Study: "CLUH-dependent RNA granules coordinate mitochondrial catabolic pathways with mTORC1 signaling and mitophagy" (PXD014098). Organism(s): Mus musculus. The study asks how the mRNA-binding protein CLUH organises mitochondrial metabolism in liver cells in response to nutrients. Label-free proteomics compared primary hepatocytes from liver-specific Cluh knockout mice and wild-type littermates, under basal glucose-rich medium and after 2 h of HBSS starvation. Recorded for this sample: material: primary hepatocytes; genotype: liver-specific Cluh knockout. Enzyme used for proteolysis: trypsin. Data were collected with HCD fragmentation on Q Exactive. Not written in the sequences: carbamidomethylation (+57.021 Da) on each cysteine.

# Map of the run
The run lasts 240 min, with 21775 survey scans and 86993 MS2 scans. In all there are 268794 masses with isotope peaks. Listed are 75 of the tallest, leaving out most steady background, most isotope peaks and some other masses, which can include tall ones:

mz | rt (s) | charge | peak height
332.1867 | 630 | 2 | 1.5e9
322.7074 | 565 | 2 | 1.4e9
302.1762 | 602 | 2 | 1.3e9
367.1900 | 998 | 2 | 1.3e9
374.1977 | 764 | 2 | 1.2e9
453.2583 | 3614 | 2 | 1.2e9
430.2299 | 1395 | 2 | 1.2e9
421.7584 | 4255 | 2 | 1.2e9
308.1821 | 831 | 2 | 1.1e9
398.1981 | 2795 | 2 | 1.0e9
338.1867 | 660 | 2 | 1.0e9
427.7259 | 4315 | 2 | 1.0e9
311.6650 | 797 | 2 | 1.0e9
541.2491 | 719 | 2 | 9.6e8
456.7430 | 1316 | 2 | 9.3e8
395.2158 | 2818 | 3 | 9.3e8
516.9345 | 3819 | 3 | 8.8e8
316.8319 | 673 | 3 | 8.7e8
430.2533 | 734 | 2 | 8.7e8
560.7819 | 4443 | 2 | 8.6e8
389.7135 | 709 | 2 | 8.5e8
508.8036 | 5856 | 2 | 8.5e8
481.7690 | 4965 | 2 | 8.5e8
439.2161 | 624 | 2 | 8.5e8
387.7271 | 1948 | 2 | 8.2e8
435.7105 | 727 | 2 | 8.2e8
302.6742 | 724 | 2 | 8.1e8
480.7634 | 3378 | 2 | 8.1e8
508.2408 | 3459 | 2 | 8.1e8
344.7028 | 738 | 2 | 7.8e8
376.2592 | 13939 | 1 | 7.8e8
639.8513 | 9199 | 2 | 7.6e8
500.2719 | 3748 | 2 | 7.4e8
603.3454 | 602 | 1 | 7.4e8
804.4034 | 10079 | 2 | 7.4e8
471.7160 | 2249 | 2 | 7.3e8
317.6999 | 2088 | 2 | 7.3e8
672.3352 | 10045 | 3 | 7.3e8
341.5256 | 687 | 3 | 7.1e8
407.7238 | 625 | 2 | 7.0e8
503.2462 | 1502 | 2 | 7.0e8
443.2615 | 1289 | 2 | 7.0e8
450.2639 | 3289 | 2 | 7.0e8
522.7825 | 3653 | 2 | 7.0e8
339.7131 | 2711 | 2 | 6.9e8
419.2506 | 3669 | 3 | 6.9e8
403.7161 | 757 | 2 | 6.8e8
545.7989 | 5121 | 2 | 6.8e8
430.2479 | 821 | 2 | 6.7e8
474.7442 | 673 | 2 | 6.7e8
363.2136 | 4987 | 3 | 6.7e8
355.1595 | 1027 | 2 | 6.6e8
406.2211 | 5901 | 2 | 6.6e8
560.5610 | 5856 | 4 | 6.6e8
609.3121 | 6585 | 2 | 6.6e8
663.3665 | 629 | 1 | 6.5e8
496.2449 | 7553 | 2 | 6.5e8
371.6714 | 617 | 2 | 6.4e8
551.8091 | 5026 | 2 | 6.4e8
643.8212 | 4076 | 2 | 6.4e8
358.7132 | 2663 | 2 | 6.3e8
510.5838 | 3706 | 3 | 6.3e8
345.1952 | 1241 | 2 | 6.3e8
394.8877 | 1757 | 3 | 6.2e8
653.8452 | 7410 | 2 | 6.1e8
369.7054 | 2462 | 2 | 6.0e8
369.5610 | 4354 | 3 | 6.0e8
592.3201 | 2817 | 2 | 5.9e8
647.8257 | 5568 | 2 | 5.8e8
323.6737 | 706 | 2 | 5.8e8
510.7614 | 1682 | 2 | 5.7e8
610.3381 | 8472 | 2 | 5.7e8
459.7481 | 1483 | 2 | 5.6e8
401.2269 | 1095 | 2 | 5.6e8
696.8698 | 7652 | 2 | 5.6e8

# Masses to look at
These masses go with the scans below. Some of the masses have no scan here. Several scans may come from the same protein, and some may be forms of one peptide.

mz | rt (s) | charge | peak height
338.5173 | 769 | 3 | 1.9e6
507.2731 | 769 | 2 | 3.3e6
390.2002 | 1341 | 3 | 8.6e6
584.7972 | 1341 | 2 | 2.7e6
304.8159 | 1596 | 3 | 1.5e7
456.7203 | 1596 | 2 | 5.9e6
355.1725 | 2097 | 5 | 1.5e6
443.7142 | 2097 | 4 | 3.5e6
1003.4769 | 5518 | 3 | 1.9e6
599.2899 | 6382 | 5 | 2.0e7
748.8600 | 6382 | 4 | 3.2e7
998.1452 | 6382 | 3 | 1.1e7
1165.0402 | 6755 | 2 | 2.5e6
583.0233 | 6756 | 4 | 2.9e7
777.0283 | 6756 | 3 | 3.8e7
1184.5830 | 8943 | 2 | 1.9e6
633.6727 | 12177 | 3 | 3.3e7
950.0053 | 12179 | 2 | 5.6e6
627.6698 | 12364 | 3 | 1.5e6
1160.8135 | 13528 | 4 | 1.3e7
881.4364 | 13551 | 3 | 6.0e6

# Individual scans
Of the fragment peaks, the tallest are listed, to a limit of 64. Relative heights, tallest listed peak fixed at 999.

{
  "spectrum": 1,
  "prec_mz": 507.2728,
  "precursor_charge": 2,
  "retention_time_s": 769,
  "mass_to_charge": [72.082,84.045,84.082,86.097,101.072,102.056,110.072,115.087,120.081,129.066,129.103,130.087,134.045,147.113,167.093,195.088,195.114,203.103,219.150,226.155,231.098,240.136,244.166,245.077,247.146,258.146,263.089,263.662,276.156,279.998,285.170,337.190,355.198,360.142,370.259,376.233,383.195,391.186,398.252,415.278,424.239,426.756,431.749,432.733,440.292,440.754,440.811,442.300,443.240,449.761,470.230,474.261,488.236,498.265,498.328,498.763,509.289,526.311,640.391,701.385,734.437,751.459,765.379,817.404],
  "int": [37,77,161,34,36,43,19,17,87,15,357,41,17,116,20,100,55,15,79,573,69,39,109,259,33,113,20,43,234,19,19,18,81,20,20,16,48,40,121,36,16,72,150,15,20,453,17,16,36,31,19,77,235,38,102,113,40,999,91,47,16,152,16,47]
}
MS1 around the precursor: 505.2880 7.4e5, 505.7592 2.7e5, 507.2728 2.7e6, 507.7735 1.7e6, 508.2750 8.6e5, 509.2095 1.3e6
Suggested sequence: RQLQPKED (0.99)
Protein: Vitamin K epoxide reductase complex subunit 1-like protein 1 (Vkorc1l1, Q6TEK5)
Marked peaks: {"134.045": "y1", "263.089": "y2", "391.186": "y3", "488.236": "y4", "285.170": "b2", "398.252": "b3", "526.311": "b4", "263.662": "b4^2+", "751.459": "b6", "376.233": "b6^2+", "440.754": "b7^2+", "245.077": "y2-H2O", "470.230": "y4-H2O", "509.289": "b4-NH3", "734.437": "b6-NH3", "431.749": "b7-H2O^2+", "370.259": "a3", "498.265": "parent-H2O^2+", "498.763": "parent-NH3^2+", "226.155": "int(PK)", "240.136": "int(KE-H2O)", "258.146": "int(KE)", "337.190": "int(PKE-H2O)", "355.198": "int(PKE)", "84.045": "imm(E-H2O)", "84.082": "imm(K-NH3)", "86.097": "imm(L/I)", "101.072": "imm(Q)", "102.056": "imm(E)"}

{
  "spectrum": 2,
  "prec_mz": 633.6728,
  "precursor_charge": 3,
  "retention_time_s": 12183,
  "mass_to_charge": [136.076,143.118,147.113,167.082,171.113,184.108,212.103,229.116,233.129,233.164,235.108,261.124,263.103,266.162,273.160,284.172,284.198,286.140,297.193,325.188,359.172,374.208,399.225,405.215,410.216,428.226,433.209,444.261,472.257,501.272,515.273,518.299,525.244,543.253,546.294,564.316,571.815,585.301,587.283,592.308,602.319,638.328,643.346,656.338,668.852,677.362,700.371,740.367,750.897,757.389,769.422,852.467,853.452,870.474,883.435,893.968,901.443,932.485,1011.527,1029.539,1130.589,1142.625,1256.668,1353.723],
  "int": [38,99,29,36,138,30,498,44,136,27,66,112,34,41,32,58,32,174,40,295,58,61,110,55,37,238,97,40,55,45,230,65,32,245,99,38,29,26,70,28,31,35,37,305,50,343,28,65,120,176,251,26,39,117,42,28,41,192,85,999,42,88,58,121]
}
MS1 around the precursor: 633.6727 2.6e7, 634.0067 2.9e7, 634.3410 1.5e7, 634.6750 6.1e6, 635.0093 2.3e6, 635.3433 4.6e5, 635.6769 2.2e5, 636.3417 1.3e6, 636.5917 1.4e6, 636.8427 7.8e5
Suggested sequence: LGLDFPNLPYLIDGSHK (0.99)
Protein: Glutathione S-transferase Mu 1 (Gstm1, P10649) (or a close relative)
Marked peaks: {"147.113": "y1", "284.172": "y2", "428.226": "y4", "543.253": "y5", "656.338": "y6", "769.422": "y7", "932.485": "y8", "1029.539": "y9", "515.273": "y9^2+", "1142.625": "y10", "571.815": "y10^2+", "1256.668": "y11", "1353.723": "y12", "677.362": "y12^2+", "750.897": "y13^2+", "171.113": "b2", "284.198": "b3", "399.225": "b4", "546.294": "b5", "643.346": "b6", "757.389": "b7", "870.474": "b8", "1130.589": "b10", "266.162": "y2-H2O", "410.216": "y4-H2O", "525.244": "y5-H2O", "638.328": "y6-H2O", "1011.527": "y9-H2O", "668.852": "y12-NH3^2+", "740.367": "b7-NH3", "852.467": "b8-H2O", "853.452": "b8-NH3", "143.118": "a2", "518.299": "a5", "184.108": "int(PN-CO)", "212.103": "int(PN)", "233.129": "int(PY-CO)", "235.108": "int(DF-CO)", "261.124": "int(PY)", "263.103": "int(DF)", "286.140": "int(GLD)", "325.188": "int(PNL)", "359.172": "int(FPN)", "374.208": "int(LPY)", "433.209": "int(GLDF)", "472.257": "int(FPNL)", "585.301": "int(PNLPY)", "602.319": "int(PYLID)", "136.076": "imm(Y)"}

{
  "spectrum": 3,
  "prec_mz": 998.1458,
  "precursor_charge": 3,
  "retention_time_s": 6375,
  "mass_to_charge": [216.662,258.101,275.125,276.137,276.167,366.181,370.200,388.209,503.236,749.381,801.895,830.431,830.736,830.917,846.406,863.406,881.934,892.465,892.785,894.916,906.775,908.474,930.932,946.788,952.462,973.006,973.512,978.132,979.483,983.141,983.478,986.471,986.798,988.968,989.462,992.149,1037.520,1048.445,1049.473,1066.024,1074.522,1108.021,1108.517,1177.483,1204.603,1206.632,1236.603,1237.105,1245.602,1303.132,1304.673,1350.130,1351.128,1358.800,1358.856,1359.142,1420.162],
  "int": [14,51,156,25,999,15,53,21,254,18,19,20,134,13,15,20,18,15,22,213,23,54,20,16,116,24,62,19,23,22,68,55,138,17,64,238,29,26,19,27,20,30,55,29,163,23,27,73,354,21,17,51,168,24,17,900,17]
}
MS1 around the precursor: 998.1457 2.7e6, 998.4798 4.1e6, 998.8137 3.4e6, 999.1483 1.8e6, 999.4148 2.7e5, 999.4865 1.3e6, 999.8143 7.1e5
Suggested sequence: HHLDGETEEERIRADIVENQVMDTR (0.90)
Protein: Glutathione S-transferase Mu 1 (Gstm1, P10649)
Marked peaks: {"276.167": "y2", "863.406": "y7", "1204.603": "y10", "830.431": "y14^2+", "908.474": "y15^2+", "973.006": "y16^2+", "1037.520": "y17^2+", "1245.602": "y21^2+", "1303.132": "y22^2+", "906.775": "y23^3+", "952.462": "y24^3+", "275.125": "b2", "388.209": "b3", "503.236": "b4", "1048.445": "b9", "1177.483": "b10", "801.895": "b13^2+", "894.916": "b15^2+", "1359.142": "b23^2+", "366.181": "y6-H2O^2+", "1236.603": "y21-H2O^2+", "1237.105": "y21-NH3^2+", "1351.128": "y23-NH3^2+", "370.200": "b3-H2O", "1350.130": "b23-H2O^2+", "992.149": "parent-H2O^3+"}

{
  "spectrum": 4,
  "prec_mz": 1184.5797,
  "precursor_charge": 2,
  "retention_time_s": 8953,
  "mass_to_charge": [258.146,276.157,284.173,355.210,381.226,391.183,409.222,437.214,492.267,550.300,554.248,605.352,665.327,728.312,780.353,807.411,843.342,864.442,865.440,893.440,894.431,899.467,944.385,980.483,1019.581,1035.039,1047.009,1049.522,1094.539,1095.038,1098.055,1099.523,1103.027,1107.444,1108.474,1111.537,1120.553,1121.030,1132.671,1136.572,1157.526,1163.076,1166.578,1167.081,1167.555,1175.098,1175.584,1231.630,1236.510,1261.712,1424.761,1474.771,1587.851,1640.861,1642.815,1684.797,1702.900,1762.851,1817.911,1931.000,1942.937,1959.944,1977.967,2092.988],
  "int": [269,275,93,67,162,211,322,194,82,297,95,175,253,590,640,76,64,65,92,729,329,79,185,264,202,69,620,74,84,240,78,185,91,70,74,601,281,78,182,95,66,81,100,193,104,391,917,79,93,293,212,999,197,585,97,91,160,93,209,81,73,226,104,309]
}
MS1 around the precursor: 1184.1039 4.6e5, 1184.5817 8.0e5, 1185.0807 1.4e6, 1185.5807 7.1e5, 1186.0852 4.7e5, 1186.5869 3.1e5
Suggested sequence: GLTHPIRMLLEYTDSSYDEK (0.99)
Protein: Glutathione S-transferase Mu 1 (Gstm1, P10649)
Marked peaks: {"276.157": "y2", "391.183": "y3", "554.248": "y4", "728.312": "y6", "843.342": "y7", "944.385": "y8", "1107.444": "y9", "1236.510": "y10", "1959.944": "y16", "980.483": "y16^2+", "1099.523": "y18^2+", "409.222": "b4", "1019.581": "b9", "1132.671": "b10", "1261.712": "b11", "1424.761": "b12", "1640.861": "b14", "864.442": "b15^2+", "1977.967": "b17", "2092.988": "b18", "1047.009": "b18^2+", "1111.537": "b19^2+", "258.146": "y2-H2O", "1942.937": "y16-NH3", "1103.027": "b19-NH3^2+", "381.226": "a4", "1175.584": "parent-H2O^2+"}

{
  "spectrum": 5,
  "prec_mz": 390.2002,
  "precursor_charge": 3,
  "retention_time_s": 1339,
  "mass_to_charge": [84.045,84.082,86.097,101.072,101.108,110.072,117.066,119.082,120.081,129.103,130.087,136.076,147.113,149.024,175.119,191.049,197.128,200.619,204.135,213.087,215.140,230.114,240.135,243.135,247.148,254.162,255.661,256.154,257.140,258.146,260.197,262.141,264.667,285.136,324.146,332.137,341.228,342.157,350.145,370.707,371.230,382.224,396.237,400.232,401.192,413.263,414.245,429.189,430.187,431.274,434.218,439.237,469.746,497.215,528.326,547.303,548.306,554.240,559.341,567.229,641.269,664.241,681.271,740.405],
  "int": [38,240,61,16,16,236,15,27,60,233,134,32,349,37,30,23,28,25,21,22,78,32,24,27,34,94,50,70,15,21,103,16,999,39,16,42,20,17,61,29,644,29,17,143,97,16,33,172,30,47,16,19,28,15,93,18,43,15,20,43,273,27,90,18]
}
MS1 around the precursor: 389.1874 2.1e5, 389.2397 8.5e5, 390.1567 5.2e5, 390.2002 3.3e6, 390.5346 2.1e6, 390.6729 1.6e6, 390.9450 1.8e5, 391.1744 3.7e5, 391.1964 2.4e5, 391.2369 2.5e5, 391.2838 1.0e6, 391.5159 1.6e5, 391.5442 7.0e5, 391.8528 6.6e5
Suggested sequence: SGFHPDPRQK (0.99)
Protein: Putative lipid scramblase CLPTM1 (Clptm1, Q8VBZ3)
Marked peaks: {"147.113": "y1", "431.274": "y3", "528.326": "y4", "264.667": "y4^2+", "740.405": "y6", "370.707": "y6^2+", "439.237": "y7^2+", "429.189": "b4", "641.269": "b6", "129.103": "y1-H2O", "130.087": "y1-NH3", "258.146": "y2-NH3", "413.263": "y3-H2O", "414.245": "y3-NH3", "256.154": "y4-NH3^2+", "117.066": "a2", "401.192": "a4", "213.087": "int(PD)", "254.162": "int(PR)", "257.140": "int(FH-CO)", "285.136": "int(FH)", "342.157": "int(GFH)", "350.145": "int(HPD)", "382.224": "int(PRQ)", "497.215": "int(FHPD)", "84.045": "imm(Q-NH3)", "84.082": "imm(K-NH3)", "101.072": "imm(Q)", "101.108": "imm(K)", "110.072": "imm(H)", "120.081": "imm(F)"}

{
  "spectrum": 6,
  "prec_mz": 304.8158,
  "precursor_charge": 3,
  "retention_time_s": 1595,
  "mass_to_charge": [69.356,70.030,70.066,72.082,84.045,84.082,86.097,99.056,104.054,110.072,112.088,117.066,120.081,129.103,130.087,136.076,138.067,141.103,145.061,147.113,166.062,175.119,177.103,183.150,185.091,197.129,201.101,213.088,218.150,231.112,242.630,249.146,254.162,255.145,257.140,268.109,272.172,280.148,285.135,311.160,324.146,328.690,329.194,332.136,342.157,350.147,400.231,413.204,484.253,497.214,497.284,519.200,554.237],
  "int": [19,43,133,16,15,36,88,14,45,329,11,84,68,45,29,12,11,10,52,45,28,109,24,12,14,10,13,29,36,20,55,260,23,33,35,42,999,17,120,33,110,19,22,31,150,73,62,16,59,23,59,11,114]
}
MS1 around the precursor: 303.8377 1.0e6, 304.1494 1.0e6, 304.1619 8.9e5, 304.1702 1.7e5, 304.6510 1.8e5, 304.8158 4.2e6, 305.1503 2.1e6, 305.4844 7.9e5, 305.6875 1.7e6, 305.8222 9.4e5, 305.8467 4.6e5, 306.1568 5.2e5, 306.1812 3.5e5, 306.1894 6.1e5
Against scan 5, this peptide measures about 256.15 Da lighter. Shifted by that mass, divided by the ion's charge: that scan's y3 to 175.119 (y1 here), y4 to 272.172 (y2 here), y6 to 484.253 (y4 here), y6^2+ to 242.630 (y4^2+ here), y7^2+ to 311.160 (y5^2+ here).
Suggested sequence: SGFHPDPR (0.99)
Protein: Putative lipid scramblase CLPTM1 (Clptm1, Q8VBZ3)
Marked peaks: {"175.119": "y1", "272.172": "y2", "484.253": "y4", "242.630": "y4^2+", "311.160": "y5^2+", "413.204": "y7^2+", "145.061": "b2", "254.162": "y2-H2O", "255.145": "y2-NH3", "117.066": "a2", "185.091": "int(PD-CO)", "213.088": "int(PD)", "257.140": "int(FH-CO)", "285.135": "int(FH)", "342.157": "int(GFH)", "350.147": "int(HPD)", "497.214": "int(FHPD)", "70.066": "imm(P)", "110.072": "imm(H)", "112.088": "imm(R-NH3)", "120.081": "imm(F)"}

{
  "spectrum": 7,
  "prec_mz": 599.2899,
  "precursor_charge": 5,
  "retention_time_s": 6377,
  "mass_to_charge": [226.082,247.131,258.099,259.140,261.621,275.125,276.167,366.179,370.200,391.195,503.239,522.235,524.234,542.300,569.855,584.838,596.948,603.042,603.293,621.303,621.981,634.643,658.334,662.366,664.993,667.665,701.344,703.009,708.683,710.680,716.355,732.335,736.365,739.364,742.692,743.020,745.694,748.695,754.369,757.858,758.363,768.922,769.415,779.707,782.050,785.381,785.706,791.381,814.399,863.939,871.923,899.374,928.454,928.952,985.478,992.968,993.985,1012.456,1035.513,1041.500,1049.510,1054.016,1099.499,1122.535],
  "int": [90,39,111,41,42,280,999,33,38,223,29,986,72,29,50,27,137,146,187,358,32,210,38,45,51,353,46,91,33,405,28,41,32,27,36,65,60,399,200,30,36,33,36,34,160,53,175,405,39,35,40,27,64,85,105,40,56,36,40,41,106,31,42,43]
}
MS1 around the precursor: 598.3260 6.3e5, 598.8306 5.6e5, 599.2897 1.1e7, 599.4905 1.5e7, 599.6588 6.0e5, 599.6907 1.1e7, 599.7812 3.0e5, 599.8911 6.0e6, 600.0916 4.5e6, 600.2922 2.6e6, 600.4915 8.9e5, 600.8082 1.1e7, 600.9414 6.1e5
Same neutral mass as scan 3, in a different charge state and at about the same time. The peaks in common include scan 3's b2, b4 and y2.
Suggested sequence: HHLDGETEEERIRADIVENQVMDTR (0.90)
Protein: Glutathione S-transferase Mu 1 (Gstm1, P10649)
Marked peaks: {"276.167": "y2", "391.195": "y3", "522.235": "y4", "261.621": "y4^2+", "621.303": "y5", "275.125": "b2", "503.239": "b4", "596.948": "b15^3+", "634.643": "b16^3+", "667.665": "b17^3+", "710.680": "b18^3+", "1122.535": "b19^2+", "748.695": "b19^3+", "791.381": "b20^3+", "259.140": "y2-NH3", "603.293": "y5-H2O", "732.335": "y6-NH3", "366.179": "y6-H2O^2+", "370.200": "b3-H2O", "247.131": "a2"}

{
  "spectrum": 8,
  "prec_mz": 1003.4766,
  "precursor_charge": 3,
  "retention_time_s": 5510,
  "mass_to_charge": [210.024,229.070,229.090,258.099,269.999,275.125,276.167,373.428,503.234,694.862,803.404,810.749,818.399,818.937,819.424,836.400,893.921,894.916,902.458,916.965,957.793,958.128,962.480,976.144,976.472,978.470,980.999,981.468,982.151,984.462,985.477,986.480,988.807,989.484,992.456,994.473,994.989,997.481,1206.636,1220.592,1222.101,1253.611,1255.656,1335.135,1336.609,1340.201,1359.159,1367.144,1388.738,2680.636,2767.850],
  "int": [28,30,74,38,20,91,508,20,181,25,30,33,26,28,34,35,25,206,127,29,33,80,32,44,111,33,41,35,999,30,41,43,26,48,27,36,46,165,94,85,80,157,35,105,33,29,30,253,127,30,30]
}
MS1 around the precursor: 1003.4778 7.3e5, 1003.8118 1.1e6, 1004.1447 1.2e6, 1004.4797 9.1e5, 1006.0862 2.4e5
Relative to scan 3, the neutral mass is about 15.99 Da heavier. Shared peaks include that scan's b2, b4, b15^2+ and y2. Shifted by that mass, divided by the ion's charge: that scan's b23^2+ to 1367.144, y10 to 1220.592, y16^2+ to 980.999, y21^2+ to 1253.611, y24^3+ to 957.793.
Suggested sequence: HHLDGETEEERIRADIVENQVM(+15.99)DTR (0.60)
Protein: Glutathione S-transferase Mu 1 (Gstm1, P10649), if the peptide is right
Marked peaks: {"276.167": "y2", "1220.592": "y10", "980.999": "y16^2+", "1253.611": "y21^2+", "957.793": "y24^3+", "275.125": "b2", "503.234": "b4", "894.916": "b15^2+", "1367.144": "b23^2+", "1359.159": "y23-NH3^2+", "997.481": "parent-H2O^3+", "958.128": "y24^3+ isotope"}

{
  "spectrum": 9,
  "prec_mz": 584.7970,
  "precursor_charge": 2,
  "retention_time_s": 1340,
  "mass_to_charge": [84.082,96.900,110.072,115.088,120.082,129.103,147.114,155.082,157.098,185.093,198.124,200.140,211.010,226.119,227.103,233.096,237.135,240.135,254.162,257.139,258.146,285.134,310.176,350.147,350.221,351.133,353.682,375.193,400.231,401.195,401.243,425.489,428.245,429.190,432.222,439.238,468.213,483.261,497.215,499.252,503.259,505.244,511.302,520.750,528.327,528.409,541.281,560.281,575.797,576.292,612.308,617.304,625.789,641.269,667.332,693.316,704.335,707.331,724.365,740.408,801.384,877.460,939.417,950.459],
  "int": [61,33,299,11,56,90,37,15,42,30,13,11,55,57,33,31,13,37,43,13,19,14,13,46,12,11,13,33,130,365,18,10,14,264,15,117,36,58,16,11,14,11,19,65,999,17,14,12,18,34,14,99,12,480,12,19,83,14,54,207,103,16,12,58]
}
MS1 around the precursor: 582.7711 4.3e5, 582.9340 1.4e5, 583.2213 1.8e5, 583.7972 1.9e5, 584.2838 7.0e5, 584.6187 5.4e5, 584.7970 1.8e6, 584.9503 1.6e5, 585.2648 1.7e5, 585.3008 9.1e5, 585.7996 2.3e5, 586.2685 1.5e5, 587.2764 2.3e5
The same neutral mass as scan 5, in a different charge state and at about the same time. Shared peaks include that scan's b4, b6, y1, y4, y6 and y7^2+.
Suggested sequence: SGFHPDPRQK (0.99)
Protein: Putative lipid scramblase CLPTM1 (Clptm1, Q8VBZ3)
Marked peaks: {"147.114": "y1", "528.327": "y4", "740.408": "y6", "877.460": "y7", "439.238": "y7^2+", "541.281": "y9^2+", "429.190": "b4", "641.269": "b6", "129.103": "y1-H2O", "258.146": "y2-NH3", "511.302": "y4-NH3", "401.195": "a4", "575.797": "parent-H2O^2+", "254.162": "int(PR)", "257.139": "int(FH-CO)", "285.134": "int(FH)", "350.147": "int(HPD)", "497.215": "int(FHPD)", "84.082": "imm(K-NH3)", "110.072": "imm(H)", "120.082": "imm(F)"}

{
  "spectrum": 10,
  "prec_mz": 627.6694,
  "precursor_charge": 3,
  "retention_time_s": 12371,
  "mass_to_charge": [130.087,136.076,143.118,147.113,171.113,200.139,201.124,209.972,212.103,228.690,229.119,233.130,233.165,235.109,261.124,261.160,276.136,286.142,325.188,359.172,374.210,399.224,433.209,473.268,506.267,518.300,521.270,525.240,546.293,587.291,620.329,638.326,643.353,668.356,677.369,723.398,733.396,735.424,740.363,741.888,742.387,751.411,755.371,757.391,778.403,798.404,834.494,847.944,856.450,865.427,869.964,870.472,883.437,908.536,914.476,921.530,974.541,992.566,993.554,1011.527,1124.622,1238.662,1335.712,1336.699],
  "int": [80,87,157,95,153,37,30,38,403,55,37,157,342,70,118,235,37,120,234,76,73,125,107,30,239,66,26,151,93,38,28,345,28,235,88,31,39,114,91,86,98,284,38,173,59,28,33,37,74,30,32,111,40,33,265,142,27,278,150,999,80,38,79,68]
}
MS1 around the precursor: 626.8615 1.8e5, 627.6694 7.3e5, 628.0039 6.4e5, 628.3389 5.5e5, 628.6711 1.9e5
Relative to scan 2, this peptide measures about 18.01 Da lighter. The peaks in common include that scan's b2, b4, b5, b6, b7, b8 and y1. Shifted by that mass: that scan's y5 to 525.240, y6 to 638.326, y7 to 751.411, y8 to 914.476, y9 to 1011.527.
Suggested sequence: LGLDFPNLPYLID(-18.01)GSHK (0.65); or LGLDFPNLPYLIDGS(-18.01)HK (0.25)
Localization is not certain.
Protein: Glutathione S-transferase Mu 1 (Gstm1, P10649) (or a close relative)
Marked peaks (first sequence): {"147.113": "y1", "525.240": "y5", "638.326": "y6", "751.411": "y7", "914.476": "y8", "1011.527": "y9", "506.267": "y9^2+", "1124.622": "y10", "1238.662": "y11", "1335.712": "y12", "668.356": "y12^2+", "741.888": "y13^2+", "171.113": "b2", "399.224": "b4", "546.293": "b5", "643.353": "b6", "757.391": "b7", "870.472": "b8", "130.087": "y1-NH3", "733.396": "y7-H2O", "740.363": "b7-NH3", "143.118": "a2", "518.300": "a5", "201.124": "int(LD-CO)", "212.103": "int(PN)", "229.119": "int(LD)", "233.130": "int(PY-CO)", "261.124": "int(PY)", "286.142": "int(GLD)", "325.188": "int(PNL)", "359.172": "int(FPN)", "374.210": "int(LPY)", "433.209": "int(GLDF)", "136.076": "imm(Y)", "742.387": "y13^2+ isotope"}

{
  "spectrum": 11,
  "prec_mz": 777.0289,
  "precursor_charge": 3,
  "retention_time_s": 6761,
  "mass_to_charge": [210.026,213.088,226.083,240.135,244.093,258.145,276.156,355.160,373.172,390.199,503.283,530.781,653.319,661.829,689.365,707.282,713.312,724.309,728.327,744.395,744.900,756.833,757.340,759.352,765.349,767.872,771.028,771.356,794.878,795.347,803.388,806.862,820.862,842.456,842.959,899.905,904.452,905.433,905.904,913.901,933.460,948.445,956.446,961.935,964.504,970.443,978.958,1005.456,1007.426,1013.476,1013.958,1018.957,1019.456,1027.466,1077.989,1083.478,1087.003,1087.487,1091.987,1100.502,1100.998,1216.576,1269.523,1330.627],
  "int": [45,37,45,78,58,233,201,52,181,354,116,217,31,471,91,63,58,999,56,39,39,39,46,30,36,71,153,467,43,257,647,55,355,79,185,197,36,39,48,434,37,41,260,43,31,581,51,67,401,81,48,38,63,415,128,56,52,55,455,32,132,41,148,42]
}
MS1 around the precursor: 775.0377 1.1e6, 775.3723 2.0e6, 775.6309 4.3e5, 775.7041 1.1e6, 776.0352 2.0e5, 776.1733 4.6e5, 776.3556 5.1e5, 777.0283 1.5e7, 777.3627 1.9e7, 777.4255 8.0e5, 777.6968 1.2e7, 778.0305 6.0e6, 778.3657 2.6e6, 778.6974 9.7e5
Suggested sequence: RYTMGDAPDFDRSQWLNEK (0.99)
Protein: Glutathione S-transferase Mu 1 (Gstm1, P10649)
Marked peaks: {"276.156": "y2", "390.199": "y3", "503.283": "y4", "689.365": "y5", "904.452": "y7", "530.781": "y8^2+", "661.829": "y10^2+", "767.872": "y12^2+", "803.388": "y13^2+", "1005.456": "y17^2+", "724.309": "b6", "795.347": "b7", "1007.426": "b9", "1269.523": "b11", "713.312": "b12^2+", "756.833": "b13^2+", "820.862": "b14^2+", "913.901": "b15^2+", "970.443": "b16^2+", "1027.466": "b17^2+", "1091.987": "b18^2+", "258.145": "y2-H2O", "373.172": "y3-NH3", "653.319": "y10-NH3^2+", "759.352": "y12-NH3^2+", "794.878": "y13-NH3^2+", "1077.989": "y18-H2O^2+", "707.282": "b6-NH3", "961.935": "b16-NH3^2+", "1018.957": "b17-NH3^2+", "1083.478": "b18-NH3^2+", "771.028": "parent-H2O^3+", "771.356": "parent-NH3^3+", "213.088": "int(PD)", "226.083": "int(NE-H2O)", "244.093": "int(NE)", "757.340": "b13^2+ isotope", "1019.456": "b17-NH3^2+ isotope"}

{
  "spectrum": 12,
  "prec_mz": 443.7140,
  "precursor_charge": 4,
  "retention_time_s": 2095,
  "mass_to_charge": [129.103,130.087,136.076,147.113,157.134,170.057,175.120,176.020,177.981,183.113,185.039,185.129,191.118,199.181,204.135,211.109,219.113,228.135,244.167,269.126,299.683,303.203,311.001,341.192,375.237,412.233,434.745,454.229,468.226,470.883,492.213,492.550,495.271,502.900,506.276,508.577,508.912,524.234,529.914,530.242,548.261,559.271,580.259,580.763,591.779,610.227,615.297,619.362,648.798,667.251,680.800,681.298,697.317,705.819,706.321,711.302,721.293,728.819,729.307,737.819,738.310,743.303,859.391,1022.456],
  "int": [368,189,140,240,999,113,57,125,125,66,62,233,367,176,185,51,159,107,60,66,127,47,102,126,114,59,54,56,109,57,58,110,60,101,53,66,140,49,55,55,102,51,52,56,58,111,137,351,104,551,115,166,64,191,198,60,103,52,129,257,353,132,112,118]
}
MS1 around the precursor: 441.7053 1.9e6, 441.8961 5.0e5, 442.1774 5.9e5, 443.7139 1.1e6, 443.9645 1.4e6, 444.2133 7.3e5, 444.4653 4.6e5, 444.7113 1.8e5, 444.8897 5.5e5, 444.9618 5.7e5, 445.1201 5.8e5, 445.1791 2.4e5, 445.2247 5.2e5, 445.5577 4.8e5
Suggested sequence: ALLNNSHYYHM(+15.99)AHGK (0.99)
Protein: Dihydrolipoyl dehydrogenase, mitochondrial (Dld, O08749)
Marked peaks: {"147.113": "y1", "204.135": "y2", "341.192": "y3", "412.233": "y4", "559.271": "y5", "859.391": "y7", "1022.456": "y8", "580.259": "y9^2+", "737.819": "y12^2+", "492.213": "y12^3+", "529.914": "y13^3+", "185.129": "b2", "680.800": "b11^2+", "129.103": "y1-H2O", "130.087": "y1-NH3", "495.271": "y5-CH4SO", "548.261": "y9-CH4SO^2+", "705.819": "y12-CH4SO^2+", "728.819": "y12-H2O^2+", "729.307": "y12-NH3^2+", "530.242": "b9-NH3^2+", "157.134": "a2", "136.076": "imm(Y)", "580.763": "y9^2+ isotope", "681.298": "b11^2+ isotope", "706.321": "y12-CH4SO^2+ isotope"}

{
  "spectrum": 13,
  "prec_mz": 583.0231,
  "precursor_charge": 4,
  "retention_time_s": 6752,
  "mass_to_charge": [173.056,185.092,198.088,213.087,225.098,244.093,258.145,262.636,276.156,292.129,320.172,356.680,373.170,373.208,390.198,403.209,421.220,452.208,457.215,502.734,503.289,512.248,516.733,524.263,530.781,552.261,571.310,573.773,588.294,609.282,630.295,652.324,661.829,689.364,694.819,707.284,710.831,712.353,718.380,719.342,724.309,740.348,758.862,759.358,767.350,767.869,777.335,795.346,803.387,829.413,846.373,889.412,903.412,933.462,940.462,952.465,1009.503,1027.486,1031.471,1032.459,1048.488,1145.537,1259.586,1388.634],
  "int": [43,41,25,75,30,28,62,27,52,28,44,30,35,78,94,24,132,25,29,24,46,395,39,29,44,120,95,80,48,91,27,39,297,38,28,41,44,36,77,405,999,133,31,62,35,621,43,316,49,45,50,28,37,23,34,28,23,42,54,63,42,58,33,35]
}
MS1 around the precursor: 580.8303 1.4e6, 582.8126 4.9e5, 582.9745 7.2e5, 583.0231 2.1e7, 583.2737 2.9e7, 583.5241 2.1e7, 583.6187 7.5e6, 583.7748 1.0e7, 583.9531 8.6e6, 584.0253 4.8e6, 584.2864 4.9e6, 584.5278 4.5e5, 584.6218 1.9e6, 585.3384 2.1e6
The same neutral mass as scan 11, in a different charge state and at about the same time. Shared peaks include that scan's b7, y2, y3, y5, y8^2+, y10^2+, y12^2+ and y13^2+.
Suggested sequence: RYTMGDAPDFDRSQWLNEK (0.99)
Protein: Glutathione S-transferase Mu 1 (Gstm1, P10649)
Marked peaks: {"276.156": "y2", "390.198": "y3", "689.364": "y5", "530.781": "y8^2+", "588.294": "y9^2+", "661.829": "y10^2+", "719.342": "y11^2+", "767.869": "y12^2+", "512.248": "y12^3+", "803.387": "y13^2+", "889.412": "y15^2+", "320.172": "b2", "421.220": "b3", "552.261": "b4", "609.282": "b5", "724.309": "b6", "795.346": "b7", "258.145": "y2-H2O", "373.170": "y3-NH3", "710.831": "y11-NH3^2+", "758.862": "y12-H2O^2+", "759.358": "y12-NH3^2+", "403.209": "b3-H2O", "707.284": "b6-NH3", "777.335": "b7-H2O", "524.263": "a4", "767.350": "a7", "173.056": "int(GD)", "185.092": "int(PD-CO)", "213.087": "int(PD)", "244.093": "int(NE)"}
Further peaks fit a co-eluting peptide: ARGDGPWYQFPTPEK, 3+, precursor 583.62. Ions: y3 373.208, b5 457.215, y5 571.310, y6 718.380, b7 740.348, b8 903.412, y8 1009.503, b9 1031.471

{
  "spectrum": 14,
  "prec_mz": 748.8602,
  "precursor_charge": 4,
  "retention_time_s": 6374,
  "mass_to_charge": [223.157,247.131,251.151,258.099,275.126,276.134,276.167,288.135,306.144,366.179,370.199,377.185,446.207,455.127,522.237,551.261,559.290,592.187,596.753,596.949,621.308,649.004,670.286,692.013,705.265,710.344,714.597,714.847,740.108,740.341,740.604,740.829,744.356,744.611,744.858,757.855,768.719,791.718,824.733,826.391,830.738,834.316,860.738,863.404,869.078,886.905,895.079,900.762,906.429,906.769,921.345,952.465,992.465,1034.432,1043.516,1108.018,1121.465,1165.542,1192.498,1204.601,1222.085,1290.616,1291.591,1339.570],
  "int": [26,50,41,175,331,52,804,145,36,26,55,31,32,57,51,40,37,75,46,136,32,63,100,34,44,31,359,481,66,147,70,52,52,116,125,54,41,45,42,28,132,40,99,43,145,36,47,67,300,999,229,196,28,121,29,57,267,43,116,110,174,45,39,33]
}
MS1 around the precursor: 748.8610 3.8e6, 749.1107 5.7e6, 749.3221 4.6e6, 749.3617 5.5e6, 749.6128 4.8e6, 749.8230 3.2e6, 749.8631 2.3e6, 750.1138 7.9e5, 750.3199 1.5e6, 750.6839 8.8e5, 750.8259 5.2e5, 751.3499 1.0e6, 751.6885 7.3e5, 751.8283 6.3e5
Same neutral mass as scan 7, at another charge and at about the same time. The peaks in common include scan 7's b2, b15^3+, y2, y4 and y5.
Suggested sequence: HHLDGETEEERIRADIVENQVMDTR (0.99)
Protein: Glutathione S-transferase Mu 1 (Gstm1, P10649)
Marked peaks: {"276.167": "y2", "522.237": "y4", "621.308": "y5", "863.404": "y7", "992.465": "y8", "1204.601": "y10", "649.004": "y16^3+", "692.013": "y17^3+", "768.719": "y19^3+", "830.738": "y21^3+", "869.078": "y22^3+", "906.769": "y23^3+", "952.465": "y24^3+", "714.597": "y24^4+", "275.126": "b2", "596.949": "b15^3+", "906.429": "b23^3+", "366.179": "y6-H2O^2+", "370.199": "b3-H2O", "247.131": "a2", "744.356": "parent-H2O^4+", "744.611": "parent-NH3^4+", "223.157": "int(HL-CO)", "251.151": "int(HL)", "714.847": "y24^4+ isotope", "744.858": "parent-NH3^4+ isotope"}

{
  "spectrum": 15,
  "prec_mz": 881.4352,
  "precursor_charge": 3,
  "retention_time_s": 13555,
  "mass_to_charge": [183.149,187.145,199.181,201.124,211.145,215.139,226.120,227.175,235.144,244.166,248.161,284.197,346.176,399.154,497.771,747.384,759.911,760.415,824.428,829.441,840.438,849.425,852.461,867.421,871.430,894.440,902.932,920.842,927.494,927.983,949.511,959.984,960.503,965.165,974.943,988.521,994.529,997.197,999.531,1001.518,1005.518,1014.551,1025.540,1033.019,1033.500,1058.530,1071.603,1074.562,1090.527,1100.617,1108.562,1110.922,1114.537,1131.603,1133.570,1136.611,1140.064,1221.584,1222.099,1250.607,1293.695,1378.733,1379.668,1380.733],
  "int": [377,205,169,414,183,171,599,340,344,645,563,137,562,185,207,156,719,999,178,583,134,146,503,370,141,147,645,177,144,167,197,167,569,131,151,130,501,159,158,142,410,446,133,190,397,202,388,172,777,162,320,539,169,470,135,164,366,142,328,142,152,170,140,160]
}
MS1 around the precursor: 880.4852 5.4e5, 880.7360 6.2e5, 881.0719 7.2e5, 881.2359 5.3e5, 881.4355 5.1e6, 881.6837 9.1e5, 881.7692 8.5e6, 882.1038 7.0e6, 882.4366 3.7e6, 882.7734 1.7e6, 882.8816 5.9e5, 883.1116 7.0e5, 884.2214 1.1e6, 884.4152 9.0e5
Suggested sequence: VTYVDFLAYDILDQYRM(+15.99)FEPK (0.90)
Protein: Glutathione S-transferase Mu 1 (Gstm1, P10649) (or a close relative)
Marked peaks: {"244.166": "y2", "1114.537": "y8", "867.421": "y13^2+", "902.932": "y14^2+", "1033.019": "y16^2+", "1090.527": "y17^2+", "1140.064": "y18^2+", "1221.584": "y19^2+", "201.124": "b2", "1058.530": "y17-CH4SO^2+", "346.176": "b3-H2O"}

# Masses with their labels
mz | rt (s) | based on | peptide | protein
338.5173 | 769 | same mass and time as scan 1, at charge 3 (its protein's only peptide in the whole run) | RQLQPKED | Vkorc1l1 (rests on one peptide)
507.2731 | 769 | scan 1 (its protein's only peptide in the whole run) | RQLQPKED | Vkorc1l1 (rests on one peptide)
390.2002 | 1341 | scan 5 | SGFHPDPRQK | Clptm1
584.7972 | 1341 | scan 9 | SGFHPDPRQK | Clptm1
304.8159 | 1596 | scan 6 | SGFHPDPR | Clptm1
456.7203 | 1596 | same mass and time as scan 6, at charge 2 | SGFHPDPR | Clptm1
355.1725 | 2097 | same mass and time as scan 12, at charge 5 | ALLNNSHYYHM(+15.99)AHGK | Dld
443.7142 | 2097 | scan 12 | ALLNNSHYYHM(+15.99)AHGK | Dld
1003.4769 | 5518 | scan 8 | HHLDGETEEERIRADIVENQVM(+15.99)DTR (uncertain) | Gstm1, if the peptide is right
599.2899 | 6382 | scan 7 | HHLDGETEEERIRADIVENQVMDTR | Gstm1
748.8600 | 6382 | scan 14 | HHLDGETEEERIRADIVENQVMDTR | Gstm1
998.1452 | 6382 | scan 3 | HHLDGETEEERIRADIVENQVMDTR | Gstm1
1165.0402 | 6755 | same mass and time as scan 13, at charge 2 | RYTMGDAPDFDRSQWLNEK | Gstm1
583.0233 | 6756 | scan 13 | RYTMGDAPDFDRSQWLNEK | Gstm1
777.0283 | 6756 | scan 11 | RYTMGDAPDFDRSQWLNEK | Gstm1
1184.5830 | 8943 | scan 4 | GLTHPIRMLLEYTDSSYDEK | Gstm1
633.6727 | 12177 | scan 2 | LGLDFPNLPYLIDGSHK | Gstm1 (or a close relative)
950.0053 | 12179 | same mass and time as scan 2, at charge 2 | LGLDFPNLPYLIDGSHK | Gstm1 (or a close relative)
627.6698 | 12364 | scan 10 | LGLDFPNLPYLID(-18.01)GSHK (site uncertain) | Gstm1 (or a close relative)
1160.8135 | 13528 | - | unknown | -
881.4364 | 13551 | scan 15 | VTYVDFLAYDILDQYRM(+15.99)FEPK | Gstm1 (or a close relative)

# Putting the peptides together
- Scans 2, 3, 4, 7, 10, 11, 13, 14 and 15: 5 peptides of Glutathione S-transferase Mu 1 (Gstm1, P10649). These scans cover residues 12-50, 53-69, 84-108 and 153-173 of its 218 residues. 2 of the peptides could also come from a close relative. Scan 8 may belong here too.
- Scans 5, 6 and 9: 2 peptides of Putative lipid scramblase CLPTM1 (Clptm1, Q8VBZ3). These scans cover residues 173-182 of its 664 residues.